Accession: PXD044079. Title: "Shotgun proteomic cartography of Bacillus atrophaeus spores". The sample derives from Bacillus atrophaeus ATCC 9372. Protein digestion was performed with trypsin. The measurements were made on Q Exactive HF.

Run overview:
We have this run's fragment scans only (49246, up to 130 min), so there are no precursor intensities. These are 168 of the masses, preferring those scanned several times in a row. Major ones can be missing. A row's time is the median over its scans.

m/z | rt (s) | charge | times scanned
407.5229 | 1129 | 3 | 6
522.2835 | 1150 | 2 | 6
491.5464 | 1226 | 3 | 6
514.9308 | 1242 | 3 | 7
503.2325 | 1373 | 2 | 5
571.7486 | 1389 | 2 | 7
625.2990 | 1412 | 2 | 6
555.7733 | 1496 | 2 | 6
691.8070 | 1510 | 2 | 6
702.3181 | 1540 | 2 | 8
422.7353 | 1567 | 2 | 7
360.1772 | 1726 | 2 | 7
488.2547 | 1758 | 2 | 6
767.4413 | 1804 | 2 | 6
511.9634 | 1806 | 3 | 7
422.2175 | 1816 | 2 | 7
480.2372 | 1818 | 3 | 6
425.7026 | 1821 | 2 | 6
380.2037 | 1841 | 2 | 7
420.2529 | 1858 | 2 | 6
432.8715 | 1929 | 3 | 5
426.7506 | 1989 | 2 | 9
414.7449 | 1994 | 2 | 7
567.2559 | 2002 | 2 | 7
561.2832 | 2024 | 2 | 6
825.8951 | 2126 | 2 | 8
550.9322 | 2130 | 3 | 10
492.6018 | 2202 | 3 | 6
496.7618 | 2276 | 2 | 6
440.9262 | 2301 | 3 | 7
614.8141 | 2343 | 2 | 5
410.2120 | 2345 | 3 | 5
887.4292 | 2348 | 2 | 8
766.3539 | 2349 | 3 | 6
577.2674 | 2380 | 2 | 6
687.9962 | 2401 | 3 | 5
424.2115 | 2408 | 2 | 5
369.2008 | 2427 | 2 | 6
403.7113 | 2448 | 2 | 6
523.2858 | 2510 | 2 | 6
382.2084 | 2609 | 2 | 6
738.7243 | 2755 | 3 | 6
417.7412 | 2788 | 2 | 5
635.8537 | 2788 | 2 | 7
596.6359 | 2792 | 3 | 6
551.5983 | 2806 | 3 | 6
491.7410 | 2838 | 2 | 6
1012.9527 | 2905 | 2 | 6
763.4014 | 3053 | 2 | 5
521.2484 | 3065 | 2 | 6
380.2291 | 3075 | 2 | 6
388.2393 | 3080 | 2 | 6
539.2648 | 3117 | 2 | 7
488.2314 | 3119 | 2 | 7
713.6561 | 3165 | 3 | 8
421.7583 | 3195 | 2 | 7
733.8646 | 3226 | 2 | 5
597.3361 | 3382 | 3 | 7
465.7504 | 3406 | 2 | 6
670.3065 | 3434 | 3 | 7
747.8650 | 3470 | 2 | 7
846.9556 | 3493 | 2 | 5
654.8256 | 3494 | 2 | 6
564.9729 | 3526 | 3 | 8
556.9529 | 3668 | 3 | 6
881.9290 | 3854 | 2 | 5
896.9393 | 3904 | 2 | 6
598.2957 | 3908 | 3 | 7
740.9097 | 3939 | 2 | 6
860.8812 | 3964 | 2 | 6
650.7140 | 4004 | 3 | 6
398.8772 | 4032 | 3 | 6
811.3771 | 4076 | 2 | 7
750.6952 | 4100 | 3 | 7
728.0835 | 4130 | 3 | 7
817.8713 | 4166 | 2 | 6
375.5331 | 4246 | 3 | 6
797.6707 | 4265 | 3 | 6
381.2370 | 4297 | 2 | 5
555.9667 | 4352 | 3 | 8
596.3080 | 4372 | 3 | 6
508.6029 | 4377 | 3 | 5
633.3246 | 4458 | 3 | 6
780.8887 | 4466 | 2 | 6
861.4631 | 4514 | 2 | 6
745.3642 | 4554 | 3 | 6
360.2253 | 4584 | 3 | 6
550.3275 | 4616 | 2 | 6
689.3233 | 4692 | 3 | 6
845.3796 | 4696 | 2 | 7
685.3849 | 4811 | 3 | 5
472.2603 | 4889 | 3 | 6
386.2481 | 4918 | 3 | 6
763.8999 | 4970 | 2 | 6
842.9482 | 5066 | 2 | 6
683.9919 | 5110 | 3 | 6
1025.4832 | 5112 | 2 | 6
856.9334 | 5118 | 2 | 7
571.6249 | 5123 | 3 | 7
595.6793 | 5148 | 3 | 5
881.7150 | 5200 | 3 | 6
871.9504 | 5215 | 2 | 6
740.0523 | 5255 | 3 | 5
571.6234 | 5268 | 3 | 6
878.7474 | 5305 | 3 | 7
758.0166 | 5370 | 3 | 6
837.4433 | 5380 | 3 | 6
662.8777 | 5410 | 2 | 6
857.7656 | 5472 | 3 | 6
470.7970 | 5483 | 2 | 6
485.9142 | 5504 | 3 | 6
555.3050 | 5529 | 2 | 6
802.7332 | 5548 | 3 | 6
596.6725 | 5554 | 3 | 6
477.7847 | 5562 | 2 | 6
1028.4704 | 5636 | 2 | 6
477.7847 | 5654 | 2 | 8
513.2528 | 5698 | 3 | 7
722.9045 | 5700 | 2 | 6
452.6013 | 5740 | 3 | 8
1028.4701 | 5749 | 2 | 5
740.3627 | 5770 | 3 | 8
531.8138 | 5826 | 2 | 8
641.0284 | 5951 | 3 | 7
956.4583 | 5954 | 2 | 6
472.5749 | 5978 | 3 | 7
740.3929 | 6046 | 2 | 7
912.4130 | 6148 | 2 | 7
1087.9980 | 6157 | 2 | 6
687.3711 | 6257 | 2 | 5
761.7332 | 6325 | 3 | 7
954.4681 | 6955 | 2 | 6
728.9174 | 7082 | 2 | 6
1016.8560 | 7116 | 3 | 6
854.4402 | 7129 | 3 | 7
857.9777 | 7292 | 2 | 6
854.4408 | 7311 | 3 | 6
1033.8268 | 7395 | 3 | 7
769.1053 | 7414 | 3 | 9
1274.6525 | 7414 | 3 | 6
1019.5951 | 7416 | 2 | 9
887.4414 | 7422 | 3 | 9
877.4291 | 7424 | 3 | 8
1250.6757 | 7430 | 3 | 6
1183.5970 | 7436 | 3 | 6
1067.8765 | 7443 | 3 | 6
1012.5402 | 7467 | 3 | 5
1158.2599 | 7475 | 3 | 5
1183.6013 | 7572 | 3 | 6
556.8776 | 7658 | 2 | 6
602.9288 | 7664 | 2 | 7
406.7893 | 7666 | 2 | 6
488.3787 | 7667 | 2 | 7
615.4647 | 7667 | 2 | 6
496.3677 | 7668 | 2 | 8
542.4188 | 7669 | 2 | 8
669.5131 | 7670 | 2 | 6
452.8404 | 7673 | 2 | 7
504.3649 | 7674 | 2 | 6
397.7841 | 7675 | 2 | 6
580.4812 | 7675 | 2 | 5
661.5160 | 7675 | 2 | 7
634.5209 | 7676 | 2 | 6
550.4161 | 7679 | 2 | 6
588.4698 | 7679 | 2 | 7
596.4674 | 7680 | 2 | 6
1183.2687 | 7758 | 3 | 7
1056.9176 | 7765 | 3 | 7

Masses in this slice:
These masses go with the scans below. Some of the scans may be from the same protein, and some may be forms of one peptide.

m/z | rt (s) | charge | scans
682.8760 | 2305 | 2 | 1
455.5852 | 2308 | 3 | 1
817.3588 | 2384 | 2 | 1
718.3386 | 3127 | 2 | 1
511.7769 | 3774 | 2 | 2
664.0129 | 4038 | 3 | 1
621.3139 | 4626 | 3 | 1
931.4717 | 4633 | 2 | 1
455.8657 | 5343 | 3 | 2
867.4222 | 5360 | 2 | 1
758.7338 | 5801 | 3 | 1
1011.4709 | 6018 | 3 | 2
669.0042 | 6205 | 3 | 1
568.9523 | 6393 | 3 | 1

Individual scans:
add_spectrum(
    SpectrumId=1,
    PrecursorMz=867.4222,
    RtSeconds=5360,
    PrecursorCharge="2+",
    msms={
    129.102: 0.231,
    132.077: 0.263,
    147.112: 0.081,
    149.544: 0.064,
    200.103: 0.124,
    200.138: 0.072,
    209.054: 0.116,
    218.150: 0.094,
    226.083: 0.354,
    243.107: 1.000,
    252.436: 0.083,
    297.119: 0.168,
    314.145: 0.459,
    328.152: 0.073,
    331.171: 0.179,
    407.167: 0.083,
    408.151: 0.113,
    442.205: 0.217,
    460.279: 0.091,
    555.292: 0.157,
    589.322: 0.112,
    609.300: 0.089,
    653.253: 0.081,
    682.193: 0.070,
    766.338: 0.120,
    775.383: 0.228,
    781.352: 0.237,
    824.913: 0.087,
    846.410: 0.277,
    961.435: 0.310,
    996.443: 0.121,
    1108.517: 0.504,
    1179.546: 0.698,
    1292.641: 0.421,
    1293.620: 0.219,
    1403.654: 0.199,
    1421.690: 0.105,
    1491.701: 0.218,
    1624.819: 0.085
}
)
Explained peaks: {"y1": 147.11, "y2": 218.15, "y4": 460.28, "y5": 589.32, "y7": 775.38, "y8": 846.41, "y9": 961.44, "y10": 1108.52, "y11": 1179.55, "y12": 1292.64, "b2": 243.11, "b3": 314.15, "b4": 442.21, "b5": 555.29, "y1-H2O": 129.10, "y2-H2O": 200.14, "y13-NH3": 1403.65, "b2-NH3": 226.08, "b3-NH3": 297.12, "b6-NH3": 609.30, "internal-QA": 200.10}
Sequence: NQAQLAFDAGEEELAK
ID confidence: 0.99
From: Modulator of liaIHGFSR (YvqIHGFEC) operon expression (BATR1942_14480, A0ABM5M0V8)

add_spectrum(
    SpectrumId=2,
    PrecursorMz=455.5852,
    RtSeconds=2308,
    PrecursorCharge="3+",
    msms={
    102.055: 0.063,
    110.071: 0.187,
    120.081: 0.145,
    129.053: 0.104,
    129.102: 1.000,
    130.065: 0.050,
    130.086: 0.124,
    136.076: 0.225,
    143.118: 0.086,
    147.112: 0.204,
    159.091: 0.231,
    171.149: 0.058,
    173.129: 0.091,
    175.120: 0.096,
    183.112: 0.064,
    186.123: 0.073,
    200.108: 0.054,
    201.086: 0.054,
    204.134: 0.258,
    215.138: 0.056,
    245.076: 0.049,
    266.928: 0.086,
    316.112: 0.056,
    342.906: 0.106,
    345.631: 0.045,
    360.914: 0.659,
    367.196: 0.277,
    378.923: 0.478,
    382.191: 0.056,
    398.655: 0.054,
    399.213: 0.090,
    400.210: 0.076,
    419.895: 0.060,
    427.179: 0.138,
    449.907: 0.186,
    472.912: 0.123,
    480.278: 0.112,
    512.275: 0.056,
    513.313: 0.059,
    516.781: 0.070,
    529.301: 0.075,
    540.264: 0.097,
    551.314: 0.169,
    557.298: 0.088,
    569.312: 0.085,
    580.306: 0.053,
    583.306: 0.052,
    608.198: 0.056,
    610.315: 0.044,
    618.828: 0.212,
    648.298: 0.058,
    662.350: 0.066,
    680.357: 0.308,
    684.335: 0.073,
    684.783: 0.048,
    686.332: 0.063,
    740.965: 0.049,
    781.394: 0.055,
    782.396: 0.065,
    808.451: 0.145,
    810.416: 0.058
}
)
Explained peaks: {"y1": 147.11, "y2": 204.13, "y3": 367.20, "y4": 480.28, "y5": 551.31, "y6": 680.36, "y7": 808.45, "y10²⁺": 583.31, "y11²⁺": 618.83, "b5": 557.30, "y1-H2O": 129.10, "y1-NH3": 130.09, "y2-H2O": 186.12, "y6-H2O": 662.35, "y9-H2O²⁺": 516.78, "y11-NH3²⁺": 610.32, "b2-NH3": 183.11, "b4-NH3": 427.18, "b5-NH3": 540.26, "p-NH3³⁺": 449.91, "internal-ADE": 316.11, "imm E": 102.06, "imm Y": 136.08}
Sequence: KADEIKEAIYGK
ID confidence: 0.99
From: Integral inner membrane protein (BATR1942_03175, A0ABM5LUN8)

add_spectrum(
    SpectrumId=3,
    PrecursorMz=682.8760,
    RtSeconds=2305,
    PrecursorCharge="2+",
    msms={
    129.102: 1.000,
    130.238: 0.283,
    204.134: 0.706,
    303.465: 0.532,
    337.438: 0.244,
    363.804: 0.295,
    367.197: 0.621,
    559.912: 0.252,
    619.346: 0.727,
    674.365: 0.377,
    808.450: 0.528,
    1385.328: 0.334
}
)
The same neutral mass as scan 2, at another charge and at about the same time. Shared peaks include scan 2's y2, y3 and y7.
Explained peaks: {"y2": 204.13, "y3": 367.20, "y7": 808.45, "y1-H2O": 129.10, "p-NH3²⁺": 674.37}
Sequence: KADEIKEAIYGK
ID confidence: 0.90
From: Integral inner membrane protein (BATR1942_03175, A0ABM5LUN8)

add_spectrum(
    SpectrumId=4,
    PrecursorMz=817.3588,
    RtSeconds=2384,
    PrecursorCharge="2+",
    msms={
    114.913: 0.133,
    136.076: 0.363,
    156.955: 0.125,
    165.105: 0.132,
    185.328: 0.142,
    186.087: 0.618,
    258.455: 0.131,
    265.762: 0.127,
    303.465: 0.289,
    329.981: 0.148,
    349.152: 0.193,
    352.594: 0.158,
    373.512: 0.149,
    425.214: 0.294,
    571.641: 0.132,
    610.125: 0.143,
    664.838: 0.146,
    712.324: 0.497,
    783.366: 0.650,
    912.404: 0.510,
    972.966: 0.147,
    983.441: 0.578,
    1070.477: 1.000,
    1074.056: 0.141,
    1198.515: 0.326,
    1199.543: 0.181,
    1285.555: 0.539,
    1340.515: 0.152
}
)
Explained peaks: {"y3": 425.21, "y6": 712.32, "y7": 783.37, "y8": 912.40, "y9": 983.44, "y10": 1070.48, "y11": 1198.52, "y12": 1285.56, "b2": 186.09, "b3": 349.15, "imm Y": 136.08}
Sequence: ANYSQSAEAGTEYSR
ID confidence: 0.99
From: Modulator of liaIHGFSR (YvqIHGFEC) operon expression (BATR1942_14480, A0ABM5M0V8)

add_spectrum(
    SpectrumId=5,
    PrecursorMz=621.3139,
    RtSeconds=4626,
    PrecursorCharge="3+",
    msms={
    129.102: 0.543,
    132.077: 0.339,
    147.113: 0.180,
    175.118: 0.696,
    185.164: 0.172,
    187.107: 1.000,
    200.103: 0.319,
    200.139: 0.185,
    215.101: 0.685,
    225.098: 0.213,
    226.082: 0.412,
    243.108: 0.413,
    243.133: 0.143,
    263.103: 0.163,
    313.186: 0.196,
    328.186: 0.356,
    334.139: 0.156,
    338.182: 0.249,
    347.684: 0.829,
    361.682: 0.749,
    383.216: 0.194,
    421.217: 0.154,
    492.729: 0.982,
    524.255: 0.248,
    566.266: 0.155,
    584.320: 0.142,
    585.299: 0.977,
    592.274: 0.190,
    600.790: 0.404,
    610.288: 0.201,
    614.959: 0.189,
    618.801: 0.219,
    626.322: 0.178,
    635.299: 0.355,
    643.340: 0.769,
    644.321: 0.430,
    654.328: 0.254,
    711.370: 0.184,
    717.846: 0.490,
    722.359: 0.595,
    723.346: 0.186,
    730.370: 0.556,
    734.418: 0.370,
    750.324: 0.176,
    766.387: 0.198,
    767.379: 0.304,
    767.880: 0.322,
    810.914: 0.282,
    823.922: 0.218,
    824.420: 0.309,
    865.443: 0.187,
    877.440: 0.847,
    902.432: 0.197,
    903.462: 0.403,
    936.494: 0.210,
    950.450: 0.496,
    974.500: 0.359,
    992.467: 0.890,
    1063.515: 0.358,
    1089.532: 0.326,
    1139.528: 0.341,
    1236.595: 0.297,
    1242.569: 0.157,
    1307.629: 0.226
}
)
Against scan 1, the neutral mass is about 128.09 Da heavier. The peaks in common include scan 1's b2 and y1. Shifted by that mass: that scan's y7 to 903.46 (y8 here), y8 to 974.50 (y9 here), y9 to 1089.53 (y10 here), y10 to 1236.60 (y11 here), y11 to 1307.63 (y12 here).
Explained peaks: {"y1": 147.11, "y8": 903.46, "y9": 974.50, "y10": 1089.53, "y11": 1236.60, "y11²⁺": 618.80, "y12": 1307.63, "y12²⁺": 654.33, "b2": 243.11, "b6": 626.32, "y1-H2O": 129.10, "y11-NH3²⁺": 610.29, "y14-NH3²⁺": 766.39, "y16-H2O²⁺": 865.44, "b2-H2O": 225.10, "b2-NH3": 226.08}
Sequence: NQAQLAFDAGEEELAKK
ID confidence: 0.90
From: Modulator of liaIHGFSR (YvqIHGFEC) operon expression (BATR1942_14480, A0ABM5M0V8)

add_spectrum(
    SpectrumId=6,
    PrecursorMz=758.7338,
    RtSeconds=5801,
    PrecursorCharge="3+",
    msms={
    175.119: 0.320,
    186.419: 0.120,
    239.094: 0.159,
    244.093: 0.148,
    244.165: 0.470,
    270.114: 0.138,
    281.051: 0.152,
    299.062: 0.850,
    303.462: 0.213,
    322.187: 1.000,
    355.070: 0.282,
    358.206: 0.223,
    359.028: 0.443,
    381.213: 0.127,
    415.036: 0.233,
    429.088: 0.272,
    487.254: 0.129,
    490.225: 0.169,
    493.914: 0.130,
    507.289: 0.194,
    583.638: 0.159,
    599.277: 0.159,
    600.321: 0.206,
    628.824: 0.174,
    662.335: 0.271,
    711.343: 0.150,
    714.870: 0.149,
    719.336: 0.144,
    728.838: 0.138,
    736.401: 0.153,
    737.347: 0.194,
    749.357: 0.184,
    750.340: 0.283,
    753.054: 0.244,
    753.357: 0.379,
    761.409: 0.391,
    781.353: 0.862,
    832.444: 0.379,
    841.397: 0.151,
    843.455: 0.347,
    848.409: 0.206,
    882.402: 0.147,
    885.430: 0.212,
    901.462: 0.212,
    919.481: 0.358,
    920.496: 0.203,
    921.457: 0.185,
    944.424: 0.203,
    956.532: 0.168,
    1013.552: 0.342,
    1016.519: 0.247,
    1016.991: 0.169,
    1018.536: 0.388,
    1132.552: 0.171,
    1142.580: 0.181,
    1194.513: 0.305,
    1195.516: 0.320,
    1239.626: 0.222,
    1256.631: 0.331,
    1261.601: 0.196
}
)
Explained peaks: {"y2": 244.17, "y3": 358.21, "y4": 487.25, "y5": 600.32, "y7": 843.46, "y8": 956.53, "y9": 1013.55, "y9²⁺": 507.29, "y10": 1142.58, "y11": 1256.63, "y11²⁺": 628.82, "b5": 662.34, "b6": 761.41, "b6²⁺": 381.21, "b7": 832.44, "b8": 919.48, "b9": 1018.54, "y11-NH3": 1239.63, "b8-H2O": 901.46, "p-NH3³⁺": 753.05}
Sequence: IRNMFVASVNEGLDKLENPK
ID confidence: 0.99
From: Modulator of liaIHGFSR (YvqIHGFEC) operon expression (BATR1942_14480, A0ABM5M0V8)

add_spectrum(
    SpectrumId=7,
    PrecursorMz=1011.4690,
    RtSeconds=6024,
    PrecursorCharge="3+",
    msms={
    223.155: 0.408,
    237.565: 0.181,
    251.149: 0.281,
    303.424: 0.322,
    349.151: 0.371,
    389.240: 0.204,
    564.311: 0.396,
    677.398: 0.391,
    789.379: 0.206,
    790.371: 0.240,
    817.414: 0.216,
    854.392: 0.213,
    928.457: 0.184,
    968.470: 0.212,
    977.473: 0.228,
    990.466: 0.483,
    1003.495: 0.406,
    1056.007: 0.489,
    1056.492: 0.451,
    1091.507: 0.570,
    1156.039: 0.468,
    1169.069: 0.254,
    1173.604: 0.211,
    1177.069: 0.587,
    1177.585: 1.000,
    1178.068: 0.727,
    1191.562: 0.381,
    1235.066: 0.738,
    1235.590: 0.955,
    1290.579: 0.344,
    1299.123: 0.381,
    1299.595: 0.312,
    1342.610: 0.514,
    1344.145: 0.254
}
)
Explained peaks: {"y3": 389.24, "y7": 817.41, "y9": 1003.50, "y19²⁺": 1056.01, "y21²⁺": 1156.04, "y22²⁺": 1191.56, "y23²⁺": 1235.07, "y24²⁺": 1299.12, "y25²⁺": 1342.61, "b3": 349.15, "y8-H2O": 928.46, "y17-NH3²⁺": 968.47, "y24-NH3²⁺": 1290.58}
Sequence: ANYSQSAEAGTEYSRTELAGEVEAELEK
ID confidence: 0.90
From: Modulator of liaIHGFSR (YvqIHGFEC) operon expression (BATR1942_14480, A0ABM5M0V8)

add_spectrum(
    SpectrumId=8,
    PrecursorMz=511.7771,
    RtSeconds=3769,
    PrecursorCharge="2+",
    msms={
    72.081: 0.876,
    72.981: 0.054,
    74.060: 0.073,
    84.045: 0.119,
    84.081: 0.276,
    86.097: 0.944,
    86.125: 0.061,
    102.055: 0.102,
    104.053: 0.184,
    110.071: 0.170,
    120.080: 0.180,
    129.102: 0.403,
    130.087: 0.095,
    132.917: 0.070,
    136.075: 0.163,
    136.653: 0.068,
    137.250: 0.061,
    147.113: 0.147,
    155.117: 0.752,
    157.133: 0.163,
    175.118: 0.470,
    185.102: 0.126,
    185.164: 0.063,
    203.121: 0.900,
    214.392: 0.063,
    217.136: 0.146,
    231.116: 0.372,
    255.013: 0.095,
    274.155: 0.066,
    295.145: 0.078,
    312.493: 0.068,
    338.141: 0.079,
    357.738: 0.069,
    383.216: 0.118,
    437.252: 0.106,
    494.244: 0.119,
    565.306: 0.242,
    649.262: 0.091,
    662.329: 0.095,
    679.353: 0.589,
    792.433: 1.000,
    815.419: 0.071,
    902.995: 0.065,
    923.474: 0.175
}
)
Explained peaks: {"y1": 175.12, "y3": 437.25, "y4": 565.31, "y5": 679.35, "y6": 792.43, "y7": 923.47, "b2": 231.12, "y5-NH3": 662.33, "a2": 203.12, "imm V": 72.08, "imm Q-NH3": 84.05, "imm L/I": 86.10, "imm M": 104.05, "imm Y": 136.08}
Sequence: VMLNQYVR
ID confidence: 0.99
From: Modulator of liaIHGFSR (YvqIHGFEC) operon expression (BATR1942_14480, A0ABM5M0V8)

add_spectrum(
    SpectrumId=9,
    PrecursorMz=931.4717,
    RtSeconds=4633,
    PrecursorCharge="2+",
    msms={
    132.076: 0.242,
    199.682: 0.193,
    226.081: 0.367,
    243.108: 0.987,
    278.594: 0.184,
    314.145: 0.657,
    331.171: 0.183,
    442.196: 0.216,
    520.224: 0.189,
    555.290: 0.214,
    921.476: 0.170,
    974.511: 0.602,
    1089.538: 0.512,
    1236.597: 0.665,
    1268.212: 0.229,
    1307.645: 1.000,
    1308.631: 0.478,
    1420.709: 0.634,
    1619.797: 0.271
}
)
The same neutral mass as scan 5, in a different charge state and at about the same time. Recurring here: that scan's b2, y9, y10, y11 and y12.
Explained peaks: {"y9": 974.51, "y10": 1089.54, "y11": 1236.60, "y12": 1307.65, "y13": 1420.71, "y15": 1619.80, "b2": 243.11, "b3": 314.15, "b4": 442.20, "b5": 555.29, "b2-NH3": 226.08}
Sequence: NQAQLAFDAGEEELAKK
ID confidence: 0.90
From: Modulator of liaIHGFSR (YvqIHGFEC) operon expression (BATR1942_14480, A0ABM5M0V8)

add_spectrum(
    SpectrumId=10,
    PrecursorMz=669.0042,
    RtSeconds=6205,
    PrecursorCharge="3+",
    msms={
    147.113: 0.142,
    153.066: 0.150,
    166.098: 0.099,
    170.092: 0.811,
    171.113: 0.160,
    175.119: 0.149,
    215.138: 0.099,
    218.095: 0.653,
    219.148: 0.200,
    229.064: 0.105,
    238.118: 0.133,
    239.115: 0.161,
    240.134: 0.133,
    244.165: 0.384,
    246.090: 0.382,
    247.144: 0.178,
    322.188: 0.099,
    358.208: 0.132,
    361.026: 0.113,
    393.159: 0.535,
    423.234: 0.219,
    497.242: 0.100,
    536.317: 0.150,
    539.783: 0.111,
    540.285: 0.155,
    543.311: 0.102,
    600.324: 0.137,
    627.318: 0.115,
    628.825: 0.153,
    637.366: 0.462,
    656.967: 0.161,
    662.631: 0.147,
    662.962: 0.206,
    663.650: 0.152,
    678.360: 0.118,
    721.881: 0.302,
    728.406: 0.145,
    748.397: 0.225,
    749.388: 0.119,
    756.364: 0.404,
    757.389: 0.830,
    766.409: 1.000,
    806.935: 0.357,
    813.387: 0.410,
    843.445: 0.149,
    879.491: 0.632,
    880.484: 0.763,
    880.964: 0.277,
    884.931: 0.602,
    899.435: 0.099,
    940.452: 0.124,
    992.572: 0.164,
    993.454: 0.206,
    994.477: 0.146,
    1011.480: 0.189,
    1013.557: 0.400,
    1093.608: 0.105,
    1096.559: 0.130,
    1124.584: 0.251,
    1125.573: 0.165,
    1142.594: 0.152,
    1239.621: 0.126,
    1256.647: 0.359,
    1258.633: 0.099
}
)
Against scan 6, this peptide measures about 269.19 Da lighter. Shared peaks include that scan's y2, y3, y7, y9, y10, y11 and y11²⁺.
Explained peaks: {"y1": 147.11, "y2": 244.17, "y3": 358.21, "y7": 843.45, "y9": 1013.56, "y10": 1142.59, "y11": 1256.65, "y11²⁺": 628.83, "y12²⁺": 678.36, "y13²⁺": 721.88, "y14²⁺": 757.39, "y15²⁺": 806.94, "b2": 246.09, "b3": 393.16, "y10-H2O": 1124.58, "y10-NH3": 1125.57, "y11-NH3": 1239.62, "y14-H2O²⁺": 748.40, "b2-NH3": 229.06, "a2": 218.10}
Sequence: NMFVASVNEGLDKLENPK
ID confidence: 0.99
From: Modulator of liaIHGFSR (YvqIHGFEC) operon expression (BATR1942_14480, A0ABM5M0V8)
Likely co-fragmented peptide: ERAVNGEGPTLIETLTFR [z=3] - y1 175.12, y2 322.19, y3 423.23, y4 536.32, b6 627.32, y5 637.37, b7 756.36, y6 766.41, b8 813.39, y7 879.49, y8 992.57, b10 1011.48

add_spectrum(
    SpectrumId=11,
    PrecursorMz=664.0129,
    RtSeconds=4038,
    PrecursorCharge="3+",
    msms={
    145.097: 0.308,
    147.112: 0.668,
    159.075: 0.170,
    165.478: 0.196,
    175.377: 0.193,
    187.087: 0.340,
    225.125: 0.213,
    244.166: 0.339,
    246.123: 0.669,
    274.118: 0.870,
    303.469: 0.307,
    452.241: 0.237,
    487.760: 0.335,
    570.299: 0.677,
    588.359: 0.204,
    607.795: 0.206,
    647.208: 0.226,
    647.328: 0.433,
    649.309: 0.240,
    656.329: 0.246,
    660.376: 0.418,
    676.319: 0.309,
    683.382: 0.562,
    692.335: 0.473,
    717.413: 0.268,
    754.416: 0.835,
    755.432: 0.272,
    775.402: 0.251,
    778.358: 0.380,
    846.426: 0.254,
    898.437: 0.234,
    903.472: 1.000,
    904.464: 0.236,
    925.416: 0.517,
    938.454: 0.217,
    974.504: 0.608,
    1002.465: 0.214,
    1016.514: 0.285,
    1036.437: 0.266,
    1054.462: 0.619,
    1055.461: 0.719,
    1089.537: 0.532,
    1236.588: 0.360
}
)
Compared with scan 9, this peptide measures about 128.09 Da heavier. Shared peaks include that scan's y9 and y10. Shifted by that mass: that scan's b5 to 683.38 (b6 here).
Explained peaks: {"y1": 147.11, "y6": 717.41, "y8": 903.47, "y8²⁺": 452.24, "y9": 974.50, "y9²⁺": 487.76, "y10": 1089.54, "b5": 570.30, "b6": 683.38, "b7": 754.42, "b9": 1016.51}
Sequence: KNQAQLAFDAGEEELAKK
ID confidence: 0.90
From: Modulator of liaIHGFSR (YvqIHGFEC) operon expression (BATR1942_14480, A0ABM5M0V8)

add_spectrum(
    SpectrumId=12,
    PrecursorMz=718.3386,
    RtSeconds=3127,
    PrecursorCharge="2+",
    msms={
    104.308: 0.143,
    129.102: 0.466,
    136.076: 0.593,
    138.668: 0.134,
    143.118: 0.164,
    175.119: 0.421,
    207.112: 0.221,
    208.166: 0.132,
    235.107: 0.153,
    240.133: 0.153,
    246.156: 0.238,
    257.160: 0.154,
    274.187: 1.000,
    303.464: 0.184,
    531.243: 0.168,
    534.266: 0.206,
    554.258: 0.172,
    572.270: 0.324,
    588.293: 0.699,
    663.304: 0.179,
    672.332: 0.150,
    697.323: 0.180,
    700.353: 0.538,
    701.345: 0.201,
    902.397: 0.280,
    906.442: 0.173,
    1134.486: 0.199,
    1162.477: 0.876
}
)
Explained peaks: {"y1": 175.12, "y2": 274.19, "y4": 534.27, "y5": 663.30, "y9²⁺": 588.29, "b4": 531.24, "b7": 902.40, "b9": 1162.48, "y2-NH3": 257.16, "a9": 1134.49}
Sequence: MENRIEEMEVR
ID confidence: 0.99
From: Modulator of liaIHGFSR (YvqIHGFEC) operon expression (BATR1942_14480, A0ABM5M0V8)

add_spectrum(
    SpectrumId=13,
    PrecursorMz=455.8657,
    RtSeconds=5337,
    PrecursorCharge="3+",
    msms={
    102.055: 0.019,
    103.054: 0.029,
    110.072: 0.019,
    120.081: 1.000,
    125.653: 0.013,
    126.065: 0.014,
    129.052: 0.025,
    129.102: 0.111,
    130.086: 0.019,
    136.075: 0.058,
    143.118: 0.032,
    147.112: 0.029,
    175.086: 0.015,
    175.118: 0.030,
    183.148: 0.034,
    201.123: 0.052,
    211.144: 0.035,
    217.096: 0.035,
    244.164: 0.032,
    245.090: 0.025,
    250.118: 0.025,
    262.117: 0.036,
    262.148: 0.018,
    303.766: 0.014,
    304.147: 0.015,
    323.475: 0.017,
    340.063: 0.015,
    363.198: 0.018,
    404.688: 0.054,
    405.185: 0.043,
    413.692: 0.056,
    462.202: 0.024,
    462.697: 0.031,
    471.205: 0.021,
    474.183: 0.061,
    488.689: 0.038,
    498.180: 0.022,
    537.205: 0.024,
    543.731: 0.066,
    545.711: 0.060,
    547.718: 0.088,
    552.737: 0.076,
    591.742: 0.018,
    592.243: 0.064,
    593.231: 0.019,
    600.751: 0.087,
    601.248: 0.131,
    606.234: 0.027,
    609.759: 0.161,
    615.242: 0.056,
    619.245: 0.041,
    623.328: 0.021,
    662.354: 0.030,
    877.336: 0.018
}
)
Explained peaks: no assignments
Sequence: unknown

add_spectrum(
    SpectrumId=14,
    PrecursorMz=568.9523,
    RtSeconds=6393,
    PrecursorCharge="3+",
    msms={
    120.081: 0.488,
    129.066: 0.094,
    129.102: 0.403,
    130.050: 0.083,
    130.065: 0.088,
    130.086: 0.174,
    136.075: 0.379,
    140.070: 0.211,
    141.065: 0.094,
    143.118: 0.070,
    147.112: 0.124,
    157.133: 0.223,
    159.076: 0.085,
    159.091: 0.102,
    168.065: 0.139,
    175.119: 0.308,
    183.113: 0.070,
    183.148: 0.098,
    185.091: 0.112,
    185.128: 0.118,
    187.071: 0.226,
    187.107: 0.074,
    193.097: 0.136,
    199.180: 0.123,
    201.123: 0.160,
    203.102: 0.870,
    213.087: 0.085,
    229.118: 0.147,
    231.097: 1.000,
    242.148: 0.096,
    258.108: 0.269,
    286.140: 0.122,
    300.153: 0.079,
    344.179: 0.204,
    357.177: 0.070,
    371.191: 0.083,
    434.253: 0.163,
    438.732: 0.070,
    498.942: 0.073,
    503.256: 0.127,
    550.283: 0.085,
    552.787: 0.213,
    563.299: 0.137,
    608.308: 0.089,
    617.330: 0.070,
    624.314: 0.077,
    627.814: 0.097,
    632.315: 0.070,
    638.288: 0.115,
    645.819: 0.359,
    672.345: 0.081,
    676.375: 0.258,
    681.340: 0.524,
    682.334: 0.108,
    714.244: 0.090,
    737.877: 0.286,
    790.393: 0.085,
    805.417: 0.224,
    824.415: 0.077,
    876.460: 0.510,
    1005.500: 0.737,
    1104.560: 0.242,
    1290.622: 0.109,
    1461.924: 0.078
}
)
Explained peaks: {"y1": 175.12, "y3": 434.25, "y4": 563.30, "y5": 676.38, "y6": 805.42, "y7": 876.46, "y7²⁺": 438.73, "y8": 1005.50, "y8²⁺": 503.26, "y9": 1104.56, "y9²⁺": 552.79, "y11": 1290.62, "y11²⁺": 645.82, "y12²⁺": 681.34, "y13²⁺": 737.88, "b2": 231.10, "b3": 344.18, "y10-H2O²⁺": 608.31, "y12-H2O²⁺": 672.35, "b2-H2O": 213.09, "b7-H2O": 682.33, "a2": 203.10, "internal-AG": 129.07, "internal-LA-CO": 157.13, "internal-GE-CO": 159.08, "internal-LA": 185.13, "internal-GE": 187.07, "internal-EV-CO": 201.12, "internal-EV": 229.12, "internal-LAG": 242.15, "internal-AGE": 258.11, "internal-GEV": 286.14, "internal-VEA": 300.15, "internal-AGEV": 357.18, "internal-ELAG": 371.19}
Sequence: TELAGEVEAELEKMR
ID confidence: 0.99
From: Modulator of liaIHGFSR (YvqIHGFEC) operon expression (BATR1942_14480, A0ABM5M0V8)

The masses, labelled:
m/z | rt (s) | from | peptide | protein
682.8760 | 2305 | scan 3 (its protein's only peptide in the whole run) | KADEIKEAIYGK | Integral inner membrane protein (A0ABM5LUN8) (rests on one peptide)
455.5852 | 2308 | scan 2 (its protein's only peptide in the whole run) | KADEIKEAIYGK | Integral inner membrane protein (A0ABM5LUN8) (rests on one peptide)
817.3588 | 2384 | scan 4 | ANYSQSAEAGTEYSR | Modulator of liaIHGFSR (YvqIHGFEC) operon expression (A0ABM5M0V8)
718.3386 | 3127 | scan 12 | MENRIEEMEVR | Modulator of liaIHGFSR (YvqIHGFEC) operon expression (A0ABM5M0V8)
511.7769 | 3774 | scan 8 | VMLNQYVR | Modulator of liaIHGFSR (YvqIHGFEC) operon expression (A0ABM5M0V8)
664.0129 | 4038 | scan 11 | KNQAQLAFDAGEEELAKK | Modulator of liaIHGFSR (YvqIHGFEC) operon expression (A0ABM5M0V8)
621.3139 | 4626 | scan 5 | NQAQLAFDAGEEELAKK | Modulator of liaIHGFSR (YvqIHGFEC) operon expression (A0ABM5M0V8)
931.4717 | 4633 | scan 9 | NQAQLAFDAGEEELAKK | Modulator of liaIHGFSR (YvqIHGFEC) operon expression (A0ABM5M0V8)
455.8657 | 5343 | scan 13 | unlabelled | -
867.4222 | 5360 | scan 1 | NQAQLAFDAGEEELAK | Modulator of liaIHGFSR (YvqIHGFEC) operon expression (A0ABM5M0V8)
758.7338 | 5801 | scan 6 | IRNMFVASVNEGLDKLENPK | Modulator of liaIHGFSR (YvqIHGFEC) operon expression (A0ABM5M0V8)
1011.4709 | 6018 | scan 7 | ANYSQSAEAGTEYSRTELAGEVEAELEK | Modulator of liaIHGFSR (YvqIHGFEC) operon expression (A0ABM5M0V8)
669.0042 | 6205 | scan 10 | NMFVASVNEGLDKLENPK | Modulator of liaIHGFSR (YvqIHGFEC) operon expression (A0ABM5M0V8)
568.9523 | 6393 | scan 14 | TELAGEVEAELEKMR | Modulator of liaIHGFSR (YvqIHGFEC) operon expression (A0ABM5M0V8)

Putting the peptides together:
- Scans 1, 4, 5, 6, 7, 8, 9, 10, 11, 12 and 14: 10 peptides of Modulator of liaIHGFSR (YvqIHGFEC) operon expression (BATR1942_14480, A0ABM5M0V8). These scans cover residues 6-33, 71-88 and 170-210 of its 225 residues.